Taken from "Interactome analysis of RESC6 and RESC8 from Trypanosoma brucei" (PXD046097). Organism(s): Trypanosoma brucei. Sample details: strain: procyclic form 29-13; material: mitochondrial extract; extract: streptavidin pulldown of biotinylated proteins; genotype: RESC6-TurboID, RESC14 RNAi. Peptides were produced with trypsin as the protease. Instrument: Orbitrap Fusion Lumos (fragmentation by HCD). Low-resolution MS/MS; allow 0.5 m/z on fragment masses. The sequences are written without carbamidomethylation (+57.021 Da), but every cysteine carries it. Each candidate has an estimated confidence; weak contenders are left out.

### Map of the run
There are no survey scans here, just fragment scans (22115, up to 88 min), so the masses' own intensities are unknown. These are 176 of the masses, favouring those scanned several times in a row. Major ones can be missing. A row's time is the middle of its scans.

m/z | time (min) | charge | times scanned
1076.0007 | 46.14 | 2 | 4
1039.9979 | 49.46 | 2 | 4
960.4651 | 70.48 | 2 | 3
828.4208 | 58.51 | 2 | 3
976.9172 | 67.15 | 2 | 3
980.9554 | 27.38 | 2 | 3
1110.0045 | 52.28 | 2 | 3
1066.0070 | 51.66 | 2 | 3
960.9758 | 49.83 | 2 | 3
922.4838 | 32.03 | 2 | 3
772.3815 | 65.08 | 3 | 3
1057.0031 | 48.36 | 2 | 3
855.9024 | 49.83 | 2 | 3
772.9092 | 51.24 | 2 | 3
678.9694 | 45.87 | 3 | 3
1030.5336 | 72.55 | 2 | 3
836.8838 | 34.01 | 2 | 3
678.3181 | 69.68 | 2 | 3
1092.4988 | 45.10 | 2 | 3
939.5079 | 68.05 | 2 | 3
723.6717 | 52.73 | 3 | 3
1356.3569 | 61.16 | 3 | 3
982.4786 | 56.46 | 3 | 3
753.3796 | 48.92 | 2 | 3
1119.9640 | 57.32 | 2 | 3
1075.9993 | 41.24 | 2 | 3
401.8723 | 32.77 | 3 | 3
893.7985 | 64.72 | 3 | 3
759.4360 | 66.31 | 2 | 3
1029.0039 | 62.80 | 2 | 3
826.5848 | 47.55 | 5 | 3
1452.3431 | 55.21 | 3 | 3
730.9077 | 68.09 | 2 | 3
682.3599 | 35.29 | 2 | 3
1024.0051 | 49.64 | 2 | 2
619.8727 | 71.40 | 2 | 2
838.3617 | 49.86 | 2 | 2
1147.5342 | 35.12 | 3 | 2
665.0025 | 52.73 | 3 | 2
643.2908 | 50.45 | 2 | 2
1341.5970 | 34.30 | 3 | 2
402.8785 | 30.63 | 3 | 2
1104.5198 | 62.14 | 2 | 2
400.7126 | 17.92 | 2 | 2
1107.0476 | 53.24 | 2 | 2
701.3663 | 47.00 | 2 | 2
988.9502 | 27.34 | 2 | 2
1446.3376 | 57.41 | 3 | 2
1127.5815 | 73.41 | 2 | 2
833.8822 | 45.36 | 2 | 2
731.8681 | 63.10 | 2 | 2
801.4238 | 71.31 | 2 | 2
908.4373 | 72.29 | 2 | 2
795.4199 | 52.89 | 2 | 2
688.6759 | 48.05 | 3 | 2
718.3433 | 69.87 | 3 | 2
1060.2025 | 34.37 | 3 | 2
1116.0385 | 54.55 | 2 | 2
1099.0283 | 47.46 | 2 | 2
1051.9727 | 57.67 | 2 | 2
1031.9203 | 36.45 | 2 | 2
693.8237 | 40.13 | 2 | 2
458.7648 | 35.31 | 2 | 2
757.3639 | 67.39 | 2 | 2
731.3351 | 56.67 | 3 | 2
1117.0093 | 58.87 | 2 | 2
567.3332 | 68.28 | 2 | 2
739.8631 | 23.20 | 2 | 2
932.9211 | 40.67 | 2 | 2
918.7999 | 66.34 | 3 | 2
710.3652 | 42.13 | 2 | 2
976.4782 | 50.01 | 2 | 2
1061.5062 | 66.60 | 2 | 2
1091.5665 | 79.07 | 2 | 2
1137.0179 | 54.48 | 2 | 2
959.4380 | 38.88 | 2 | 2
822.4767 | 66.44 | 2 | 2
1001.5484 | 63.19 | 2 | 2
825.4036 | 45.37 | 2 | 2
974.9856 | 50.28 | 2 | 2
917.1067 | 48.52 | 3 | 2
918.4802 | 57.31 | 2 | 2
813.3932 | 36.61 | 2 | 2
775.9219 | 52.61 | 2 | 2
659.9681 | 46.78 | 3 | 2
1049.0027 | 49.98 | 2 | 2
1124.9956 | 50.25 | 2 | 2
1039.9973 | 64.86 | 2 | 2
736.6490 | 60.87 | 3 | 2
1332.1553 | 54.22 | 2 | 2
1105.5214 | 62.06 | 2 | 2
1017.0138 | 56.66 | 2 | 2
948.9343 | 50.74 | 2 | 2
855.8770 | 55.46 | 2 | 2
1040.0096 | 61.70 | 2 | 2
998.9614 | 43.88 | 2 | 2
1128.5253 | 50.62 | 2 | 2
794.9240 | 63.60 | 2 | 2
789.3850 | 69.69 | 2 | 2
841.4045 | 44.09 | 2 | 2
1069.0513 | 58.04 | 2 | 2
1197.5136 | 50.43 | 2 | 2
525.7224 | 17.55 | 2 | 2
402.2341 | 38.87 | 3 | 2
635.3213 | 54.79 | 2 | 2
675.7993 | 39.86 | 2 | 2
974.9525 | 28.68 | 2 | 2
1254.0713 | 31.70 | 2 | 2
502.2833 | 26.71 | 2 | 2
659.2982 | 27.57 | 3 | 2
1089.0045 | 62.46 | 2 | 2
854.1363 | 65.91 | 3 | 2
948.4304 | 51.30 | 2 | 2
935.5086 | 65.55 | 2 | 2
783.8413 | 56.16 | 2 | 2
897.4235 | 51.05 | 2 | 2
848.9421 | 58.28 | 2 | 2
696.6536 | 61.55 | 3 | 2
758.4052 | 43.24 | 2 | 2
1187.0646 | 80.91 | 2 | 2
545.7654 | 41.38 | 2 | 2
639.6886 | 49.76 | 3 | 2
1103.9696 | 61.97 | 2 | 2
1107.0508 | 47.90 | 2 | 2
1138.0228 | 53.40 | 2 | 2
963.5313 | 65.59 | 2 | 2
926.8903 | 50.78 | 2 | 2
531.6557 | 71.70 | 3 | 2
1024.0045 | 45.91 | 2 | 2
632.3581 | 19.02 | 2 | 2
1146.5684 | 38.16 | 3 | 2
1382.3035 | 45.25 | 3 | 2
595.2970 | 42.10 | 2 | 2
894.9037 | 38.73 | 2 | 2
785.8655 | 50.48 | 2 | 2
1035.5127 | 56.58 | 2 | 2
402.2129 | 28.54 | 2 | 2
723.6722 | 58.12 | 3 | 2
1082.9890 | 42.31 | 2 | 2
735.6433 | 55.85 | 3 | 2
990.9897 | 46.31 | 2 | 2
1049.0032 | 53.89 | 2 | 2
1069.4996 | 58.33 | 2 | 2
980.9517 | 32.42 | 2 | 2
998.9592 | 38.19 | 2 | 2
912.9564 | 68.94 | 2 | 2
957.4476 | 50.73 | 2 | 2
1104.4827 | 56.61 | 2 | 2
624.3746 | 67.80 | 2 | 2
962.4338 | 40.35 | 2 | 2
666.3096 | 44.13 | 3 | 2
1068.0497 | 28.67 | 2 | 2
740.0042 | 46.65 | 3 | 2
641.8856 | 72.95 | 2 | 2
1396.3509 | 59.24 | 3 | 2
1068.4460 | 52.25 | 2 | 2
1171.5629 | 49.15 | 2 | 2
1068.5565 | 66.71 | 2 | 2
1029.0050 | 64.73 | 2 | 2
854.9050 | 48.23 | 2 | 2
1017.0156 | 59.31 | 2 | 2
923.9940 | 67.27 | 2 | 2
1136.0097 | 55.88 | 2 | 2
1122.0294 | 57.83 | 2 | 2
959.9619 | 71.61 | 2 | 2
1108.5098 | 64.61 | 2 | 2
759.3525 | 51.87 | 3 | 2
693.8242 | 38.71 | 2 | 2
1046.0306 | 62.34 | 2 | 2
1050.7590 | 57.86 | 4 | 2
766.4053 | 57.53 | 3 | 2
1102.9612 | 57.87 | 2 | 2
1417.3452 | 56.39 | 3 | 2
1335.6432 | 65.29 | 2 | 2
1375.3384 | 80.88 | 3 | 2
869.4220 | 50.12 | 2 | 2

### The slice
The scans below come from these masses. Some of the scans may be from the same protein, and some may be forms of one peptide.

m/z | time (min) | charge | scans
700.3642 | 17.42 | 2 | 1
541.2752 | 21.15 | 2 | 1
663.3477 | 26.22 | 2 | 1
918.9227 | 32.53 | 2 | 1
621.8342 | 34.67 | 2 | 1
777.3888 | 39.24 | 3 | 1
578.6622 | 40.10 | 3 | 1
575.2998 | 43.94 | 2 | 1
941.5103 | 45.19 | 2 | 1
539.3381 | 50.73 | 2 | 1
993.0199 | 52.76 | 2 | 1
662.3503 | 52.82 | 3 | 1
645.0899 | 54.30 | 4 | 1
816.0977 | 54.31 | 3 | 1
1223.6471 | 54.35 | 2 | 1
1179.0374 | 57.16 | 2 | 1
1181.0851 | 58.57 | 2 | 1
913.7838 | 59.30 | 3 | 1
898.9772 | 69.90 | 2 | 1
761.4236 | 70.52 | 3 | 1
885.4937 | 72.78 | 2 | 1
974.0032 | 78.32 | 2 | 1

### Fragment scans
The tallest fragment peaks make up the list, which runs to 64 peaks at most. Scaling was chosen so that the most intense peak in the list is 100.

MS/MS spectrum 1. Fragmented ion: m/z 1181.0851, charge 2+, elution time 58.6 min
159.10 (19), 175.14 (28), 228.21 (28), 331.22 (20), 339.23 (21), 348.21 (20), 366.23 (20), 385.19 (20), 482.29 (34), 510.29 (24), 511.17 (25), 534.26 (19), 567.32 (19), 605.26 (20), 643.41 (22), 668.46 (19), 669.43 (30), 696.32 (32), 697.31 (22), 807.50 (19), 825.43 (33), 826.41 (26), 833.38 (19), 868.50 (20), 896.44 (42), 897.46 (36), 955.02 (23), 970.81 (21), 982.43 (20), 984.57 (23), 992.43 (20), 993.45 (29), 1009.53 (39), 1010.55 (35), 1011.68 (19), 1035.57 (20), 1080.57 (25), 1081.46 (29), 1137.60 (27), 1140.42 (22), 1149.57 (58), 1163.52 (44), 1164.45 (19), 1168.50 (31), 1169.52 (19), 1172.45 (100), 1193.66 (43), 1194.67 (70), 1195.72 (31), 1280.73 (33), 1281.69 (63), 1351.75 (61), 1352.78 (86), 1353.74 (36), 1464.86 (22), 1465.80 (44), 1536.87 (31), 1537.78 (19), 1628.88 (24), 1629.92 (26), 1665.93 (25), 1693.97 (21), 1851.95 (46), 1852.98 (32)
Top candidate: LSDGHGEEAIASPLSTAYWISR picked at isotope +1, 99%
Assignments: immonium W 159.10 | y1 175.14 | a5 482.29 | b5 510.29 | b6 567.32 | b7 696.32 | b8-18 807.50 | b8 825.43 | a9 868.50 | b9 or y7 896.44 | b10-17 992.43 | b10 1009.53 | b11 1080.57 | b12-18 1149.57 | prec-17^2 1172.45 | y10 1193.66 | y11 1280.73 | y12 1351.75 | y13 1464.86

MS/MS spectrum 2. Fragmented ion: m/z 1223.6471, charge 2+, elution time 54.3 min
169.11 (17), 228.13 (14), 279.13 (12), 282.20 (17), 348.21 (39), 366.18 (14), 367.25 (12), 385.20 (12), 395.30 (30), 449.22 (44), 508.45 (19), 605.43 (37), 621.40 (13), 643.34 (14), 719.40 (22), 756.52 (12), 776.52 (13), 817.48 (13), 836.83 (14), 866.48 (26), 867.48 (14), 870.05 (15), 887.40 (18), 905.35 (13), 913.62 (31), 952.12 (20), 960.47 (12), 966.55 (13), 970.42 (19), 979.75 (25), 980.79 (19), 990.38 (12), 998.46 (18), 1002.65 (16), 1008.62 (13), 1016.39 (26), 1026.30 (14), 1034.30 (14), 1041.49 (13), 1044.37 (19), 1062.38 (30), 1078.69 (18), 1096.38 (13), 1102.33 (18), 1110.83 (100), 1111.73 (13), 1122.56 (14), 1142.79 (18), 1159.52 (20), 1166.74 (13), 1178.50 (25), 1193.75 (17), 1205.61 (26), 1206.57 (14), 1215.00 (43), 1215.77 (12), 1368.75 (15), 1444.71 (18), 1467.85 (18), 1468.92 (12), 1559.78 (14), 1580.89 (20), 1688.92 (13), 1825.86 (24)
Top candidate: LLPALLHEDHNDVLFNGVTGSGK, 99%
Assignments: y4 348.21 | b4 395.30 | y5 449.22 | b5 508.45 | y7 605.43 | b6 621.40 | y8 719.40 | y9 866.48 | y9 M+1 867.48 | y17^2 913.62 | b9 1002.65 | y20^2 1062.38 | y11 1078.69 | y21^2 1110.83 | y12 1193.75 | prec-18^2 1215.00 | b12 1368.75 | y14 1444.71 | b13 1467.85 | b13 M+1 1468.92 | y15 1559.78 | b14 1580.89 | y16 1688.92 | y17 1825.86

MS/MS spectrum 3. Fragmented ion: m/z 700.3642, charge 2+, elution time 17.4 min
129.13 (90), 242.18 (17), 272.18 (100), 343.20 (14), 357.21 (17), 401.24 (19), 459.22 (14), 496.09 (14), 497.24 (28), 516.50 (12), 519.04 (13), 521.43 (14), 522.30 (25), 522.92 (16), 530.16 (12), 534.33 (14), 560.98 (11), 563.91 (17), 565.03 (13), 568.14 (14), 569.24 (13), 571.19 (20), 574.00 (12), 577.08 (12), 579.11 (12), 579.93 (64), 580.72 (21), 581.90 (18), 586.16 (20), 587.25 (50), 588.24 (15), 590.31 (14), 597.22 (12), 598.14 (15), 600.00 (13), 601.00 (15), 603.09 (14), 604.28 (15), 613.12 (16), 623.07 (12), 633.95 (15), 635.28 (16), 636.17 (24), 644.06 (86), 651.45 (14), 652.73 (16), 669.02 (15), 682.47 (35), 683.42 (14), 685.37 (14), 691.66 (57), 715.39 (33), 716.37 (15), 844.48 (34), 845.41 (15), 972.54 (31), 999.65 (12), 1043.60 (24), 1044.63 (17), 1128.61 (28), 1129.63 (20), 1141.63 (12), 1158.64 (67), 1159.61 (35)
Top candidate: IKDAQEKGEEPR, 99%
Assignments: b2 242.18 | y2 272.18 | b3 357.21 | y3 401.24 | y9^2 522.30 | y4 530.16 | y10^2 579.93 | y5 587.25 | y5 M+1 588.24 | y11^2 644.06 | b6 685.37 | prec-18^2 691.66 | y6 715.39 | y6 M+1 716.37 | y7 844.48 | y7 M+1 845.41 | y8 972.54 | b9 999.65 | y9 1043.60 | y9 M+1 1044.63 | b10 1128.61 | b10 M+1 1129.63 | y10 1158.64 | y10 M+1 1159.61

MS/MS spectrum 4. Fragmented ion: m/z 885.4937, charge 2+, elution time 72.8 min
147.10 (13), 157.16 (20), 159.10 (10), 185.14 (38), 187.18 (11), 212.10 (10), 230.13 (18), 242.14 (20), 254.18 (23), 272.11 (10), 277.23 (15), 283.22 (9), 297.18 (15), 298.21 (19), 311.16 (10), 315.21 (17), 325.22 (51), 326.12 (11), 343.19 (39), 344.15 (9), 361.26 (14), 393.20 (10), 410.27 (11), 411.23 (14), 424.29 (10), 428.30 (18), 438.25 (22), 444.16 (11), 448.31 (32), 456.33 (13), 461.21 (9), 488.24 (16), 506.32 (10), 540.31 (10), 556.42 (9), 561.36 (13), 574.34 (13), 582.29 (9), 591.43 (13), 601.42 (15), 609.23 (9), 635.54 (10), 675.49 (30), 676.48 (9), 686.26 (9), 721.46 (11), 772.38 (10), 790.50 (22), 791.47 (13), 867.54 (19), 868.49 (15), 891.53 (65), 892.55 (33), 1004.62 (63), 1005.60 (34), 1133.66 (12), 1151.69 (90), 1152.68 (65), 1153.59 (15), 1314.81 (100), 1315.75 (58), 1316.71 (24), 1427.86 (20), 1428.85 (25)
Top candidate: LAGTLYFLTDNLSTLK, 99%
Assignments: y1 147.10 | a2 157.16 | b2 185.14 | b3 242.14 | a4 315.21 | b4-18 325.22 | b4 343.19 | y3 361.26 | a5 428.30 | b5-18 438.25 | y4 448.31 | b5 456.33 | y5 561.36 | a6 591.43 | b6-18 601.42 | y6 675.49 | y6 M+1 676.48 | y7-18 772.38 | y7 790.50 | y7 M+1 791.47 | y8 891.53 | y8 M+1 892.55 | y9 1004.62 | y9 M+1 1005.60 | y10-18 1133.66 | y10 1151.69 | y10 M+1 1152.68 | y11 1314.81 | y11 M+1 1315.75 | y12 1427.86

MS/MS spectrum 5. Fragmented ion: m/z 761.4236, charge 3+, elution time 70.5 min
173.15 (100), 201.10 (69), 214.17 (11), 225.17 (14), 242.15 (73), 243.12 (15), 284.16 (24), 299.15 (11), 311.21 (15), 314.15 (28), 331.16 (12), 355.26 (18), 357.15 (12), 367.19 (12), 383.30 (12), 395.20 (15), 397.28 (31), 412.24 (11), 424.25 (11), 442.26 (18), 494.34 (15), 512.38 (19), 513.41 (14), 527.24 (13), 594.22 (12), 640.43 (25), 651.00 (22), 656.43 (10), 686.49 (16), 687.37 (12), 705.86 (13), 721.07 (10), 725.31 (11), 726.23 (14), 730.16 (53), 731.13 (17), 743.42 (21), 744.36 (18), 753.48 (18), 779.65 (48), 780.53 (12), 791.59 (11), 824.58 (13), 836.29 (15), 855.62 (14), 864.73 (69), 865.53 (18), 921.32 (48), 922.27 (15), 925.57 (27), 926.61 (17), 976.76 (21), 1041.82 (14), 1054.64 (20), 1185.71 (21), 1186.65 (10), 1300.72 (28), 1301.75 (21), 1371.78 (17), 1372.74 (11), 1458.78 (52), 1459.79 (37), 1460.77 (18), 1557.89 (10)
Top candidate: SILQLGLVSADMETALKDHLK, 99%
Assignments: a2 173.15 | b2 201.10 | y2-18 242.15 | b3 314.15 | y3 397.28 | b4-18 424.25 | b4 442.26 | y4-18 494.34 | y4 512.38 | y5 640.43 | y11^2 651.00 | y12^2 686.49 | b14-18^2 or y13-18^2 721.07 | y13^2 or b14^2 730.16 | y6 753.48 | y14^2 779.65 | y7 or b8 824.58 | y15^2 836.29 | y16-18^2 855.62 | y16^2 864.73 | y17^2 921.32 | y8 925.57 | y8 M+1 926.61 | y19^2 1041.82 | y9 1054.64 | y10 1185.71 | y10 M+1 1186.65 | y11 1300.72 | y11 M+1 1301.75 | y12 1371.78 | y12 M+1 1372.74 | y13 or b14 1458.78 | y14 1557.89

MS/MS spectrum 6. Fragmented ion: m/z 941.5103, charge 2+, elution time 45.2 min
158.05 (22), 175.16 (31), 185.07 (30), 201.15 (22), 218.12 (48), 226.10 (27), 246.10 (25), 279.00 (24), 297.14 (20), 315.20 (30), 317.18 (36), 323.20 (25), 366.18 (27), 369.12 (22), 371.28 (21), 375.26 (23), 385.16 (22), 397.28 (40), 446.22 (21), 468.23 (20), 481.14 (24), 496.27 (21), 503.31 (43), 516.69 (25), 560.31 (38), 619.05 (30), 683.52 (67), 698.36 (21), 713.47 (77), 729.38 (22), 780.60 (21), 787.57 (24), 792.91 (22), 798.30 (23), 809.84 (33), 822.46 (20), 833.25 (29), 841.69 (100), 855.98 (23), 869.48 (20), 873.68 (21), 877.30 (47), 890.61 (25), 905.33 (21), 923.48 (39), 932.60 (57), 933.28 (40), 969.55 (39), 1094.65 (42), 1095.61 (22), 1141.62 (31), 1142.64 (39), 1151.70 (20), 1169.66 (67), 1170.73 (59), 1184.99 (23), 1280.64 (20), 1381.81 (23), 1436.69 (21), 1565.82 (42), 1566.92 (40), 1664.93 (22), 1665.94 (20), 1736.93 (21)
Top candidate: EAPQVERPYVPLGEVAK, 99%
Assignments: b2 201.15 | y2 218.12 | y3 317.18 | y4 446.22 | y5 503.31 | y7 713.47 | y14^2 792.91 | y15^2 841.69 | y16^2 877.30 | prec-18^2 932.60 | b10-18 1151.70 | b10 1169.66 | b10 M+1 1170.73 | b13 1436.69 | b14 1565.82 | b14 M+1 1566.92 | b15 1664.93 | b15 M+1 1665.94

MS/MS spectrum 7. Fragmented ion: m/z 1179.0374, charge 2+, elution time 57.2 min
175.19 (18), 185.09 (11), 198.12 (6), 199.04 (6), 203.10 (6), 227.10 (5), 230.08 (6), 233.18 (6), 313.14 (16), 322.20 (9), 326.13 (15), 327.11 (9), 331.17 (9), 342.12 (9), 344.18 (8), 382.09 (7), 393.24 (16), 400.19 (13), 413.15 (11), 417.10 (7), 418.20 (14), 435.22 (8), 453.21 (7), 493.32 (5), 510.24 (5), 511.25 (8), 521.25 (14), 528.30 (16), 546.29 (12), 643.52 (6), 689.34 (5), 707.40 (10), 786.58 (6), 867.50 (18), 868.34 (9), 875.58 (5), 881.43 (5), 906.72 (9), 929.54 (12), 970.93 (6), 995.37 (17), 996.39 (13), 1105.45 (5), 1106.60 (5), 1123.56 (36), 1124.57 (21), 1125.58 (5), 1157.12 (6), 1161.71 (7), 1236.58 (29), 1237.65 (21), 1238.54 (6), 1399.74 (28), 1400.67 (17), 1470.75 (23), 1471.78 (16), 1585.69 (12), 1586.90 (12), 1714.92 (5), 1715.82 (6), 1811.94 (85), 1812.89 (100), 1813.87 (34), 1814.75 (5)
Top candidate: TTQSQPEDAYLQQCWQAFR, 99%
Assignments: y1 or a2 175.19 | b2-18 185.09 | b2 203.10 | b3-18 313.14 | y2 322.20 | b3 331.17 | y3 393.24 | b4-18 400.19 | b4 418.20 | y4 521.25 | b5-18 528.30 | b5 546.29 | b6 643.52 | y5-18 689.34 | y5 707.40 | y6 867.50 | y6 M+1 868.34 | y14^2 906.72 | y7 995.37 | y7 M+1 996.39 | y8-18 1105.45 | y8-17 1106.60 | y8 1123.56 | y8 M+1 1124.57 | y9 1236.58 | y9 M+1 1237.65 | y10 1399.74 | y10 M+1 1400.67 | y11 1470.75 | y11 M+1 1471.78 | y12 1585.69 | y13 1714.92 | y13 M+1 1715.82 | y14 1811.94 | y14 M+1 1812.89

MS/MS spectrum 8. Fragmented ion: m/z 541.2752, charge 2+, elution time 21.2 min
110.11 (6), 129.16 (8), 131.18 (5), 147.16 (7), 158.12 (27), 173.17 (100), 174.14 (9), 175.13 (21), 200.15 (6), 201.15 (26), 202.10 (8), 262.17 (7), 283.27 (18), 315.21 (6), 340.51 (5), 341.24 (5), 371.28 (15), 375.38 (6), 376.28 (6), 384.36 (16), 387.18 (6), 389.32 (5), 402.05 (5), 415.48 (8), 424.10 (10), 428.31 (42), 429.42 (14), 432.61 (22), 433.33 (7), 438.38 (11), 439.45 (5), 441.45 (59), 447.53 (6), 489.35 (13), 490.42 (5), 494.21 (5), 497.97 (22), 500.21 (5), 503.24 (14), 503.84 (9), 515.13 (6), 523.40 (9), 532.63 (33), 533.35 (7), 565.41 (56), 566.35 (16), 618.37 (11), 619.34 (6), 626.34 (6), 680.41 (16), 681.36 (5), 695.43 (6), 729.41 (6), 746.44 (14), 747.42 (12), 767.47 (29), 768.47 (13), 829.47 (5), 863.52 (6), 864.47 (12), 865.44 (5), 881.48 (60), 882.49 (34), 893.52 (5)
Top candidate: SLNSDHGPVR, 99%
Assignments: immonium H 110.11 | y1-17 158.12 | a2 173.17 | y1 175.13 | b2 201.15 | y5^2 283.27 | b3 315.21 | y3 371.28 | y7^2 or b4-18 384.36 | y4 428.31 | y4 M+1 429.42 | y8^2 441.45 | y9^2 497.97 | b5-17 500.21 | prec-18^2 532.63 | y5 565.41 | y5 M+1 566.35 | a6 626.34 | y6 680.41 | y6 M+1 681.36 | y7 767.47 | y7 M+1 768.47 | y8-18 863.52 | y8-17 864.47 | y8-17 M+1 865.44 | y8 881.48 | y8 M+1 882.49

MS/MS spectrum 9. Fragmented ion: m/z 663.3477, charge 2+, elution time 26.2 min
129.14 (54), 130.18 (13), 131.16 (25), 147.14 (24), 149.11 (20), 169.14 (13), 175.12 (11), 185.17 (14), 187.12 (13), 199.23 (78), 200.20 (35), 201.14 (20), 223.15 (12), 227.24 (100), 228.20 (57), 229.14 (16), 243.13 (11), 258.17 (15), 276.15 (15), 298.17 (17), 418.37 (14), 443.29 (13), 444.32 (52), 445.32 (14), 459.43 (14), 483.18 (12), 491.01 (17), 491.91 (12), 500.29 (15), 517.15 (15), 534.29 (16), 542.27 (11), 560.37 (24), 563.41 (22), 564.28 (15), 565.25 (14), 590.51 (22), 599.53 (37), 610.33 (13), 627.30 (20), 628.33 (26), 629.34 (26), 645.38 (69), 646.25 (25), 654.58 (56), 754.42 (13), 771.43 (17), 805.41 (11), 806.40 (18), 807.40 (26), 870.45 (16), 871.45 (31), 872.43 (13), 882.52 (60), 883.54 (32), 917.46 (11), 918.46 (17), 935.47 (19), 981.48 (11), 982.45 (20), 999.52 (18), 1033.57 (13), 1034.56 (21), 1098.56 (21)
Top candidate: SREFFSKPAEK, 85%; alternatively something unlisted, 15%
Assignments: y1-18 129.14 | y1 147.14 | b2-17 227.24 | y2-18 258.17 | y2 276.15 | y4 444.32 | y4 M+1 445.32 | prec-18^2 654.58 | b6 754.42 | y7 806.40 | b7 882.52 | b7 M+1 883.54 | b9-17 1033.57

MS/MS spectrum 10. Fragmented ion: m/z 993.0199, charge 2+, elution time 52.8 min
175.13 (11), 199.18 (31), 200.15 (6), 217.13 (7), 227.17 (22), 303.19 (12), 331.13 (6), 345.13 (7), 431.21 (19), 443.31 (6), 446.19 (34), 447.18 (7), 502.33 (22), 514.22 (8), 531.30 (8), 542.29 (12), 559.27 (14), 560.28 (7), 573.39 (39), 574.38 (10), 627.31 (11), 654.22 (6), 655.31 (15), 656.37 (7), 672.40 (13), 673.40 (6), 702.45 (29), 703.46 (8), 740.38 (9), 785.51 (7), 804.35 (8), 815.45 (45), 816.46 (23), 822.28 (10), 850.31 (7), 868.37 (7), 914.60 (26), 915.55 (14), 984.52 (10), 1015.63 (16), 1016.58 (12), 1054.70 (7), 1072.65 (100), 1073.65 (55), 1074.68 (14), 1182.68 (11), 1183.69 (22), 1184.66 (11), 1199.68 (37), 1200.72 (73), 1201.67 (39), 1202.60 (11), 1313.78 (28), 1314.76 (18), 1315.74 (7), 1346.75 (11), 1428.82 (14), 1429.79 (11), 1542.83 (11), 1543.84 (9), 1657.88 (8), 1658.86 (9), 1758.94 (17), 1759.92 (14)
Top candidate: IITDNDLQGTVLEAAQQR, 99%
Assignments: y1 175.13 | a2 199.18 | b2 227.17 | y2 303.19 | y3 431.21 | b4 443.31 | y4 502.33 | y5 573.39 | y5 M+1 574.38 | b6-17 655.31 | b6-17 M+1 656.37 | b6 672.40 | b6 M+1 673.40 | y6 702.45 | y6 M+1 703.46 | b7 785.51 | y7 815.45 | y7 M+1 816.46 | y8 914.60 | y8 M+1 915.55 | y9 1015.63 | y9 M+1 1016.58 | y10 1072.65 | y10 M+1 1073.65 | y11-18 1182.68 | y11-17 1183.69 | y11-17 M+1 1184.66 | y11 1200.72 | y11 M+1 1201.67 | y12 1313.78 | y12 M+1 1314.76 | y13 1428.82 | y13 M+1 1429.79 | y14 1542.83 | y14 M+1 1543.84 | y15 1657.88 | y15 M+1 1658.86 | y16 1758.94 | y16 M+1 1759.92

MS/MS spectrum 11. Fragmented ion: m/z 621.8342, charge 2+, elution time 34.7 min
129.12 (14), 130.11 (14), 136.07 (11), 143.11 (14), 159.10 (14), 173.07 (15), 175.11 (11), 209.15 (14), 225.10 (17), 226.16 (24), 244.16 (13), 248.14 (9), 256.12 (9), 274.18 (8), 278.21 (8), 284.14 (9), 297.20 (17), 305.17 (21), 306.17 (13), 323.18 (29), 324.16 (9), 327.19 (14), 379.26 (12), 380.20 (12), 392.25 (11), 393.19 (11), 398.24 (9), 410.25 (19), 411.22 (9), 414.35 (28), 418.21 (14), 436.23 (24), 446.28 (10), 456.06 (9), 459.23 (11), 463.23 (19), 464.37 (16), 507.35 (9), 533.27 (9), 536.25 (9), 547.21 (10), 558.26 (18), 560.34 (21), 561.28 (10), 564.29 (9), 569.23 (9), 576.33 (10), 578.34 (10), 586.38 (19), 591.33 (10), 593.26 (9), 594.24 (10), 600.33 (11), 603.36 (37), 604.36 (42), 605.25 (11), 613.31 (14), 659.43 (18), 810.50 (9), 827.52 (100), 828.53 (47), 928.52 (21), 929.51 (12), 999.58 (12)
Top candidate: AATATPASLHFR, 99%
Assignments: b2 143.11 | y1 175.11 | b3-18 226.16 | b3 244.16 | b4-18 297.20 | y2-17 305.17 | b5-18 398.24 | y7^2 414.35 | y3 459.23 | y11^2 586.38 | y5 659.43 | y7-17 810.50 | y7 827.52 | y7 M+1 828.53 | y8 928.52 | y8 M+1 929.51 | y9 999.58

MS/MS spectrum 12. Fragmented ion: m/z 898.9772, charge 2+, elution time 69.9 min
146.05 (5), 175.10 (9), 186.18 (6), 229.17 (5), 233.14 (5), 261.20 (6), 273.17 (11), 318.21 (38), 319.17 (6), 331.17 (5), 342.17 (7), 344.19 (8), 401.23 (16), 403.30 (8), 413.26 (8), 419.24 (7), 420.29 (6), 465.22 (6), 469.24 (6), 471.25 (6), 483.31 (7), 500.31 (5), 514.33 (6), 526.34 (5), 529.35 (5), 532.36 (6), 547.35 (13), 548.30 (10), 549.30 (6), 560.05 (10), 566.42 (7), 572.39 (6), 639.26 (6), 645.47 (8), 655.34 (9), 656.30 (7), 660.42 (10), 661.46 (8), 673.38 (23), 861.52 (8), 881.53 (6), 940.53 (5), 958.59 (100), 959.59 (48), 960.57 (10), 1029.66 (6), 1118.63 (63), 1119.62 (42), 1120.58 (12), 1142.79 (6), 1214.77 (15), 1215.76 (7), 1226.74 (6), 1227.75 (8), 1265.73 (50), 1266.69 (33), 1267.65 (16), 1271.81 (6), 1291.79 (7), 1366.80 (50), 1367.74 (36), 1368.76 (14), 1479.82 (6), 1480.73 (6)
Top candidate: LGFLTFCPSNLGTTIR, 99%
Assignments: y1 175.10 | b3 318.21 | a4 403.30 | b4-18 413.26 | b5-18 514.33 | y5-18 529.35 | b5 532.36 | y5 547.35 | y10^2 560.05 | y6 660.42 | y8 861.52 | y9-18 940.53 | y9 958.59 | y9 M+1 959.59 | y10 1118.63 | y10 M+1 1119.62 | y11 1265.73 | y11 M+1 1266.69 | y12 1366.80 | y12 M+1 1367.74 | y13 1479.82 | y13 M+1 1480.73

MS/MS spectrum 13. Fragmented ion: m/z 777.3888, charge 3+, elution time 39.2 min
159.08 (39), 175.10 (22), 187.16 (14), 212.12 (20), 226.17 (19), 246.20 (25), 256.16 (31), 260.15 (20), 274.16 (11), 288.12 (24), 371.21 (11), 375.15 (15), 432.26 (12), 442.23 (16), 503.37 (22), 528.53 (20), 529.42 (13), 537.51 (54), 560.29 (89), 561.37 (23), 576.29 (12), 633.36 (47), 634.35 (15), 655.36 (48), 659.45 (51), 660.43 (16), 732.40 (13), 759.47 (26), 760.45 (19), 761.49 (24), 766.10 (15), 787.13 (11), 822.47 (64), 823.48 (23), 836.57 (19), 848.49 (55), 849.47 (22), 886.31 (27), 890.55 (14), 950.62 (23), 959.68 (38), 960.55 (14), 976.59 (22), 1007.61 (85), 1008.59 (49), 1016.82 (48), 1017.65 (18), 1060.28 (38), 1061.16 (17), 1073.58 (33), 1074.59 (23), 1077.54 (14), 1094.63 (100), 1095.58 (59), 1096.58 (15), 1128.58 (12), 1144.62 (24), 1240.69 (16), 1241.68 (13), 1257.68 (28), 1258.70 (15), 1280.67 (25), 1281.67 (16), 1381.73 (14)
Top candidate: NPSNFVVRDDLPQSQGSSVQR, 99%
Assignments: y1 175.10 | b2 212.12 | y10^2 537.51 | b5 560.29 | b5 M+1 561.37 | y5 576.29 | y6 633.36 | y6 M+1 634.35 | b6 659.45 | b6 M+1 660.43 | y7 761.49 | y14^2 787.13 | y15^2 836.57 | y8 848.49 | y16^2 886.31 | y17-18^2 950.62 | y17^2 959.68 | y9 976.59 | y18-18^2 1007.61 | y18^2 1016.82 | y19^2 1060.28 | y10 1073.58 | y10 M+1 1074.59 | b10 1144.62 | b11-17 1240.69 | b11-17 M+1 1241.68 | b11 1257.68 | b11 M+1 1258.70

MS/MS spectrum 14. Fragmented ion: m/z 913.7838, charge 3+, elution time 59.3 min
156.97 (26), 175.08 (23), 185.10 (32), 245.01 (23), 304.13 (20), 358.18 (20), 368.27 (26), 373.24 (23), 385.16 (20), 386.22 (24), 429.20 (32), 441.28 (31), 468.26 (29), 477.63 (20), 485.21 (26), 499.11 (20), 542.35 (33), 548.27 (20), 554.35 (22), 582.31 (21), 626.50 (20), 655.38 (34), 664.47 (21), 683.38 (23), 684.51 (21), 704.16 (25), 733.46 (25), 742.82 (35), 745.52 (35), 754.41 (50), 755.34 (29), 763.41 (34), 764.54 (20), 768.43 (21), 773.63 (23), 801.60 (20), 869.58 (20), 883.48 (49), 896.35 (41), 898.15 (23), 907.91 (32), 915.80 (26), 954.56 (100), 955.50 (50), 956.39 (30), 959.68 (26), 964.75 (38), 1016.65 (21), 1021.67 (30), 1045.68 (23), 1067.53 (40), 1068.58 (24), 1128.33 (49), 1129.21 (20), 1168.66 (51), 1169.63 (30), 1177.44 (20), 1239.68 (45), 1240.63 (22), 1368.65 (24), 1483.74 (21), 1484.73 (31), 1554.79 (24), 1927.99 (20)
Top candidate: LASNVTLLDEEADEATIAEAELHER, 99%
Assignments: y1 175.08 | b2 185.10 | y2 304.13 | a4 358.18 | b4-18 368.27 | b4 386.22 | y3 441.28 | b5-17 468.26 | b5 485.21 | y4 554.35 | y5 683.38 | y13-18^2 733.46 | y13^2 742.82 | y6 754.41 | y6 M+1 755.34 | y7 883.48 | y16-18^2 898.15 | prec-18^3 907.91 | y8 954.56 | y8 M+1 955.50 | y17^2 964.75 | y9 1067.53 | y9 M+1 1068.58 | y20^2 1128.33 | y10 1168.66 | y10 M+1 1169.63 | y21^2 1177.44 | y11 1239.68 | y11 M+1 1240.63 | y12 1368.65 | y13 1483.74 | y14 1554.79 | y17 1927.99

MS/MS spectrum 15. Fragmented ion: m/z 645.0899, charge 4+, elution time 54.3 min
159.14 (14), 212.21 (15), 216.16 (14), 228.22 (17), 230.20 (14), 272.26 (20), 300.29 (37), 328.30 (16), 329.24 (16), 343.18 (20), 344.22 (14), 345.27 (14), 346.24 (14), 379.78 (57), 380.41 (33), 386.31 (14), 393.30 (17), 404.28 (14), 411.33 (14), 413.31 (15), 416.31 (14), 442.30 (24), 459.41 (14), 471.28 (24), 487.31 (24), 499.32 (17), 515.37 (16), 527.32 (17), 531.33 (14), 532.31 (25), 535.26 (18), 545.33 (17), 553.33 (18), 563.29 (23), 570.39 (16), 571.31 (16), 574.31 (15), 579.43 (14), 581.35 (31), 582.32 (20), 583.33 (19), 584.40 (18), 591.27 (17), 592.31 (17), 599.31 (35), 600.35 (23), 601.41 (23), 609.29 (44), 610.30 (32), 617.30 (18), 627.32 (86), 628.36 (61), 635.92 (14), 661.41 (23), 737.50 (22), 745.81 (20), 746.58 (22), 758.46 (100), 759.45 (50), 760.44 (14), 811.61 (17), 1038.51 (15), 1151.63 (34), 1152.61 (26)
Top candidate: HGVVWEGCLLKPNMVVPGAESGLK, 99%
Assignments: immonium W 159.14 | y8^2 379.78 | y4-18 386.31 | b4 393.30 | y4 404.28 | y5-18 515.37 | b5 579.43 | y12^2 601.41 | y7 661.41 | b13^2 745.81 | y8 758.46 | y8 M+1 759.45 | b14^2 811.61 | b9 1038.51 | b10 1151.63 | b10 M+1 1152.61

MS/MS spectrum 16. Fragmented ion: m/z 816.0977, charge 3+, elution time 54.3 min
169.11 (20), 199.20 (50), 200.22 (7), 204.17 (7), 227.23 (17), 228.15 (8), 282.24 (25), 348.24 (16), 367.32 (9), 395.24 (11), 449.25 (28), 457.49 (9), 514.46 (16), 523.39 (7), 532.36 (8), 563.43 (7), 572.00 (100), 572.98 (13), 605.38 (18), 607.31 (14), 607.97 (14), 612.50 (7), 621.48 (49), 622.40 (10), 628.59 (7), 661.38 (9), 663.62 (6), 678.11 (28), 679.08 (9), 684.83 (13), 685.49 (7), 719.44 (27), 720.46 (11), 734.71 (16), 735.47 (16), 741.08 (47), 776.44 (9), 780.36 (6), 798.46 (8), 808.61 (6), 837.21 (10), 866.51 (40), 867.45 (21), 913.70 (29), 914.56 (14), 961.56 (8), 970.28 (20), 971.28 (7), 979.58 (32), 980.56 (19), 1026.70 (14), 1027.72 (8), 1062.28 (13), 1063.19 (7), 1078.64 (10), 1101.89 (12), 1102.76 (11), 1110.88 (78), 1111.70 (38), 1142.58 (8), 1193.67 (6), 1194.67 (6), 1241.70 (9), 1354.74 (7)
The same neutral mass as scan 2, at another charge and at about the same time. Shared peaks include scan 2's y5, y7, y8, y9, y12, y17^2, y20^2 and y21^2.
Top candidate: LLPALLHEDHNDVLFNGVTGSGK, 99%
Assignments: a2 199.20 | y2 204.17 | b2 227.23 | y4 348.24 | a4 367.32 | b4 395.24 | y5 449.25 | y7 605.38 | b6 621.48 | b6 M+1 622.40 | b12^2 or y19^3 684.83 | y8 719.44 | y8 M+1 720.46 | b13^2 734.71 | y21^3 741.08 | y15^2 780.36 | y9 866.51 | y9 M+1 867.45 | y17^2 913.70 | y18^2 970.28 | y10 979.58 | y10 M+1 980.56 | y19^2 1026.70 | y20^2 1062.28 | y11 or b20^2 1078.64 | y21^2 1110.88 | y12 1193.67

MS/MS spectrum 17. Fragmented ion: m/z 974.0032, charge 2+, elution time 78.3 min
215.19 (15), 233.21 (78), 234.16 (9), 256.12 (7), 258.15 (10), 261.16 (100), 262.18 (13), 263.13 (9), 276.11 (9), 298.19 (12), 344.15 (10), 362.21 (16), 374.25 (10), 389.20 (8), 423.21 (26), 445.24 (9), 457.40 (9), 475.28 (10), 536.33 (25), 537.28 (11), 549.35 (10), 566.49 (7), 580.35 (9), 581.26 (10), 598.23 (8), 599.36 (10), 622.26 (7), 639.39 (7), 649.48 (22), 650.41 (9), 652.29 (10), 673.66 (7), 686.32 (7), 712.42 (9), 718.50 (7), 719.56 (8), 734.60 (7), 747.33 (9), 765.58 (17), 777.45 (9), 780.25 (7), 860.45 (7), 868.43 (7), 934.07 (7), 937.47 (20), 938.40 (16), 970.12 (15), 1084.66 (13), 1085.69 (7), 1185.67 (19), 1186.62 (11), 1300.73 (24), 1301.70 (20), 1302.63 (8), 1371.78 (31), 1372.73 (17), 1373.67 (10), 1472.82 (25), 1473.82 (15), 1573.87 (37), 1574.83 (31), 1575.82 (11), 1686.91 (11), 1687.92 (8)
Top candidate: IFITTADTFCQLLFEK, 99%
Assignments: a2 233.21 | y2-18 258.15 | b2 261.16 | y2 276.11 | b3 374.25 | y3 423.21 | b4-18 457.40 | b4 475.28 | y4 536.33 | y4 M+1 537.28 | y5 649.48 | y5 M+1 650.41 | y11^2 686.32 | a7 734.60 | y6 777.45 | y7 937.47 | y8 1084.66 | y8 M+1 1085.69 | y9 1185.67 | y9 M+1 1186.62 | y10 1300.73 | y10 M+1 1301.70 | y11 1371.78 | y11 M+1 1372.73 | y12 1472.82 | y12 M+1 1473.82 | y13 1573.87 | y13 M+1 1574.83 | y14 1686.91 | y14 M+1 1687.92

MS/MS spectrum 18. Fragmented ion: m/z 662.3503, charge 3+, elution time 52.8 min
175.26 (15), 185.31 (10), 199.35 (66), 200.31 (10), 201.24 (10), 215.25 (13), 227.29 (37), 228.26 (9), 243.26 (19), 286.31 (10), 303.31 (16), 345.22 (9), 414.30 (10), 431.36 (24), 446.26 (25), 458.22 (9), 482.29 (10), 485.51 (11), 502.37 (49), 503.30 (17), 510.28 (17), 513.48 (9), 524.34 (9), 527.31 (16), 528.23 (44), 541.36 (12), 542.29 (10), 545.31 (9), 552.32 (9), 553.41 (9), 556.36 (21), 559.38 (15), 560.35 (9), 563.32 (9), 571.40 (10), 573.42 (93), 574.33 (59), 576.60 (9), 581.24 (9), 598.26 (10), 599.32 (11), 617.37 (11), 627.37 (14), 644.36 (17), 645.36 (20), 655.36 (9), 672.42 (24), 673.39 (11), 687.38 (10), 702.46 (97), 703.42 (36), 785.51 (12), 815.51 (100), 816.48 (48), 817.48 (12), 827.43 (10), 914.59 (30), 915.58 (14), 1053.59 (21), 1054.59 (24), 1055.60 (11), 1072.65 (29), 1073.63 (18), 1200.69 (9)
The same neutral mass as scan 10, at another charge and at about the same time. The peaks in common include that scan's y3, y4, y5, y6, y7, y8, y10 and y11.
Top candidate: IITDNDLQGTVLEAAQQR, 99%
Assignments: y1 175.26 | a2 199.35 | b2 227.29 | y2 303.31 | y3-17 414.30 | y3 431.36 | y4 502.37 | y4 M+1 503.30 | y5-17 556.36 | y5 573.42 | b6-17 655.36 | b6 672.42 | b6 M+1 673.39 | y6 702.46 | y6 M+1 703.42 | b7 785.51 | y7 815.51 | y7 M+1 816.48 | y8 914.59 | y8 M+1 915.58 | b10-18 1053.59 | y10 1072.65 | y10 M+1 1073.63 | y11 1200.69

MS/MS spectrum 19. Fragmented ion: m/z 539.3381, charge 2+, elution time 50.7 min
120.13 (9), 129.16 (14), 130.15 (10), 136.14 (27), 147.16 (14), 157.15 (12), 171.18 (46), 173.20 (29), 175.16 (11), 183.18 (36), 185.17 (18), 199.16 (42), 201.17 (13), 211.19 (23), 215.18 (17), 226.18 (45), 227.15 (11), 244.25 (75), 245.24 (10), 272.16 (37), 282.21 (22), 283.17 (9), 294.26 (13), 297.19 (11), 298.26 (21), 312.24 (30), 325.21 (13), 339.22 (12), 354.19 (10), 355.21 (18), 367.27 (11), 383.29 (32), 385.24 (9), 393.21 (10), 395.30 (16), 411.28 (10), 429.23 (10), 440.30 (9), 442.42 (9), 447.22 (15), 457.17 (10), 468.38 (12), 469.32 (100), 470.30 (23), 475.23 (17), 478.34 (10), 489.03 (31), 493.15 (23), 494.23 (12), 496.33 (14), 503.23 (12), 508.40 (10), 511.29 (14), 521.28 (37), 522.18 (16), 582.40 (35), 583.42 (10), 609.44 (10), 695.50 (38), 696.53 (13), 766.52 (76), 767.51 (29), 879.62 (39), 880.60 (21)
Top candidate: TPLALLPQPK, 99%
Assignments: y1-18 129.16 | y1 147.16 | a2 171.18 | b2 199.16 | y2-18 226.18 | y2 244.25 | b3-18 294.26 | b3 312.24 | y3-17 or a4 355.21 | b4 383.29 | y8^2 440.30 | a5 468.38 | y4 469.32 | y4 M+1 470.30 | b5-18 478.34 | y9^2 489.03 | b5 496.33 | y5 582.40 | y5 M+1 583.42 | b6 609.44 | y6 695.50 | y6 M+1 696.53 | y7 766.52 | y7 M+1 767.51 | y8 879.62 | y8 M+1 880.60

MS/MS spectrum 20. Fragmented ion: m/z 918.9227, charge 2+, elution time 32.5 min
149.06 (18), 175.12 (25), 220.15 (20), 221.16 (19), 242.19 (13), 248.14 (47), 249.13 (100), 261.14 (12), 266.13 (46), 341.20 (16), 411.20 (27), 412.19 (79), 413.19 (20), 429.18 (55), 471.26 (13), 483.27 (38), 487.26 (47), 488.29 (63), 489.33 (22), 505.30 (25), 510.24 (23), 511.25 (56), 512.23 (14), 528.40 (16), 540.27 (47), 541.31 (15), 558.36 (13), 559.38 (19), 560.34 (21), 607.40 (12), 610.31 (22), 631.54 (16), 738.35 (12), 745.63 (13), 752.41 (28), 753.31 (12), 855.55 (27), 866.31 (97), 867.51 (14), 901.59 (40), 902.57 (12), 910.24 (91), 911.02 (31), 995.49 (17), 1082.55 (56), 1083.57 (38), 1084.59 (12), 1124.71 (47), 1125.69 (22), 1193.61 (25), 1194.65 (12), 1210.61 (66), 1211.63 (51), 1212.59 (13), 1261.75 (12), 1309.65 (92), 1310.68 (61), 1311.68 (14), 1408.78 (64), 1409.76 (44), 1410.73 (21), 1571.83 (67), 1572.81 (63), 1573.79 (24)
Top candidate: QHYVVQSENPDMAYR, 99%
Assignments: y1 175.12 | b2-18 248.14 | b2-17 249.13 | b2 266.13 | b3-18 411.20 | b3-17 412.19 | b3-17 M+1 413.19 | b3 429.18 | b4-18 510.24 | b4-17 511.25 | b4-17 M+1 512.23 | b4 528.40 | y4 540.27 | y4 M+1 541.31 | b5-17 610.31 | b6-17 738.35 | y6 752.41 | y6 M+1 753.31 | y7 866.31 | prec-18^2 910.24 | y8 995.49 | y9 1082.55 | y9 M+1 1083.57 | y10-17 1193.61 | y10-17 M+1 1194.65 | y10 1210.61 | y10 M+1 1211.63 | y11 1309.65 | y11 M+1 1310.68 | y12 1408.78 | y12 M+1 1409.76 | y13 1571.83 | y13 M+1 1572.81

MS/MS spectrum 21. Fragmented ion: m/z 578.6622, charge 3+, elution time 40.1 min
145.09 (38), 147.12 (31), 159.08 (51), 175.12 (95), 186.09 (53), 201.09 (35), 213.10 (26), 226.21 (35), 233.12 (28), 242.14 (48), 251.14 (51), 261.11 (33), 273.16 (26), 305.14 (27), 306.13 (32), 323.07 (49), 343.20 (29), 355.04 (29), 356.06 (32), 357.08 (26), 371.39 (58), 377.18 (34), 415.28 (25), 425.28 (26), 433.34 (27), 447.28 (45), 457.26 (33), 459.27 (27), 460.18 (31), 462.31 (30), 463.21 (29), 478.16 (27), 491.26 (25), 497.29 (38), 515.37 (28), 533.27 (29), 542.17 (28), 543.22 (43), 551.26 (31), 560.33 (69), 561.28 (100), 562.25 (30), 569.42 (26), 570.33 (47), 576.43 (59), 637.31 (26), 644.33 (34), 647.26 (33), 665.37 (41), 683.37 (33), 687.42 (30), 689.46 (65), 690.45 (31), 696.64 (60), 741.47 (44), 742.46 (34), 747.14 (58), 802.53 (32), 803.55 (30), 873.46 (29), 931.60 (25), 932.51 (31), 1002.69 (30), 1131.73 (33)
Top candidate: LKTPYEAELIETAKK, 99%
Assignments: y1 147.12 | b2 242.14 | b3 343.20 | y4 447.28 | y5 576.43 | b11^2 644.33 | y12-18^2 687.42 | y6 689.46 | y6 M+1 690.45 | y12^2 696.64 | y13^2 747.14 | y7 802.53 | y8 931.60 | b8 932.51 | y9 1002.69 | y10 1131.73

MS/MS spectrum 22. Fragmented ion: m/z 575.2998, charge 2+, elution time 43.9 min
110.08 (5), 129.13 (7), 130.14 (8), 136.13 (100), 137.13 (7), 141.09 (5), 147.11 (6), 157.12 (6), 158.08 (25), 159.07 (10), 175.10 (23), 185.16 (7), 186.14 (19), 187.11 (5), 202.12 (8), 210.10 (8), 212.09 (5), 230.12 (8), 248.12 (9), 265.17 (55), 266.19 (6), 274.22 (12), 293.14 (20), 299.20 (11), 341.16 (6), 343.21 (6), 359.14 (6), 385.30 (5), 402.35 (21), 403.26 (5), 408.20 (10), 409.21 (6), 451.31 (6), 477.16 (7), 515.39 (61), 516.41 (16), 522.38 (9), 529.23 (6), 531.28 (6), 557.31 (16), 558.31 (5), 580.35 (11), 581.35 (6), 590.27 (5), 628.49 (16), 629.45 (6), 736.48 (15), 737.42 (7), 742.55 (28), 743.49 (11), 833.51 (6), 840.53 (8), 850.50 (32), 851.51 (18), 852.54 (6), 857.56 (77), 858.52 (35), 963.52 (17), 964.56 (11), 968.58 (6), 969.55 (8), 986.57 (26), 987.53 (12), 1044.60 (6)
Top candidate: YEDNILQVR, 99%
Assignments: y1-18 157.12 | y1-17 158.08 | y1 175.10 | a2 265.17 | y2 274.22 | b2 293.14 | y3-17 385.30 | y3 402.35 | y3 M+1 403.26 | b3 408.20 | y4 515.39 | y4 M+1 516.41 | b4 522.38 | y5 628.49 | y5 M+1 629.45 | y6 742.55 | y6 M+1 743.49 | y7-17 840.53 | y7 857.56 | y7 M+1 858.52 | y8-18 968.58 | y8-17 969.55 | y8 986.57 | y8 M+1 987.53

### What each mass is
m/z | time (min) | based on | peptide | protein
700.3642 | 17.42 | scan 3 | IKDAQEKGEEPR | Uncharacterized protein (Q381E0)
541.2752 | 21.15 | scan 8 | SLNSDHGPVR | ATP-dependent RNA helicase (D6XFK8)
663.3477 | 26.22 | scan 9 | SREFFSKPAEK | ATP-dependent RNA helicase (D6XFK8)
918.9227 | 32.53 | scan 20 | QHYVVQSENPDMAYR | ATP-dependent RNA helicase (D6XFK8)
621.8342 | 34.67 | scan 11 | AATATPASLHFR | LicD/FKTN/FKRP nucleotidyltransferase domain-containing protein (Q381Y0)
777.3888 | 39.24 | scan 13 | NPSNFVVRDDLPQSQGSSVQR | 30M24.70
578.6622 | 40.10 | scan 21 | LKTPYEAELIETAKK | ALD
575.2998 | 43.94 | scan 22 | YEDNILQVR | ATP-dependent RNA helicase (D6XFK8)
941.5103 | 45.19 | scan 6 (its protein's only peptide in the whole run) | EAPQVERPYVPLGEVAK | Tb06.4F7.470 (rests on one peptide)
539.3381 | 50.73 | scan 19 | TPLALLPQPK | ATP-dependent RNA helicase (D6XFK8)
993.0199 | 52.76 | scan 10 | IITDNDLQGTVLEAAQQR | ATP-dependent RNA helicase (D6XFK8)
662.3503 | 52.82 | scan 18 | IITDNDLQGTVLEAAQQR | ATP-dependent RNA helicase (D6XFK8)
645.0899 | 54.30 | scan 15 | HGVVWEGCLLKPNMVVPGAESGLK | ALD
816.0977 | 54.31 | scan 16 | LLPALLHEDHNDVLFNGVTGSGK | ATP-dependent RNA helicase (D6XFK8)
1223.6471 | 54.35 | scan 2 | LLPALLHEDHNDVLFNGVTGSGK | ATP-dependent RNA helicase (D6XFK8)
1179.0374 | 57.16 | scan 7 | TTQSQPEDAYLQQCWQAFR | LicD/FKTN/FKRP nucleotidyltransferase domain-containing protein (Q381Y0)
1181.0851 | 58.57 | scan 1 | LSDGHGEEAIASPLSTAYWISR picked at isotope +1 | Uncharacterized protein (Q381E0)
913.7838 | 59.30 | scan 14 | LASNVTLLDEEADEATIAEAELHER | Uncharacterized protein (Q381E0)
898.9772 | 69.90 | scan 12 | LGFLTFCPSNLGTTIR | Arginine kinase (Q38EV2)
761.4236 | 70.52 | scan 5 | SILQLGLVSADMETALKDHLK | ATP-dependent RNA helicase (D6XFK8)
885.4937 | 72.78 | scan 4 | LAGTLYFLTDNLSTLK | 30M24.70
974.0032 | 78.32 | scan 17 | IFITTADTFCQLLFEK | ATP-dependent RNA helicase (D6XFK8)

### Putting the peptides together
- Scans 1, 3 and 14: 3 peptides of Uncharacterized protein (Tb11.01.8150, Q381E0). These scans cover residues 560-584, 588-609 and 727-738 of its 742 residues.
- Scans 2, 5, 8, 9, 10, 16, 17, 18, 19, 20 and 22: 9 peptides of ATP-dependent RNA helicase (Tb04.1H19.1490, D6XFK8). These scans cover residues 67-76, 143-160, 230-252, 330-355, 416-436, 496-504 and 639-664 of its 739 residues.
- Scans 4 and 13: 2 peptides of Acyl-CoA oxidase C-terminal domain-containing protein (30M24.70, Q586U0). These scans cover residues 95-115 and 419-434 of its 728 residues.
- Scans 7 and 11: 2 peptides of LicD/FKTN/FKRP nucleotidyltransferase domain-containing protein (Tb11.01.6180, Q381Y0). These scans cover residues 75-86 and 123-141 of its 414 residues.
- Scans 15 and 21: 2 peptides of Fructose-bisphosphate aldolase, glycosomal (ALD, P07752). These scans cover residues 18-32 and 230-253 of its 372 residues.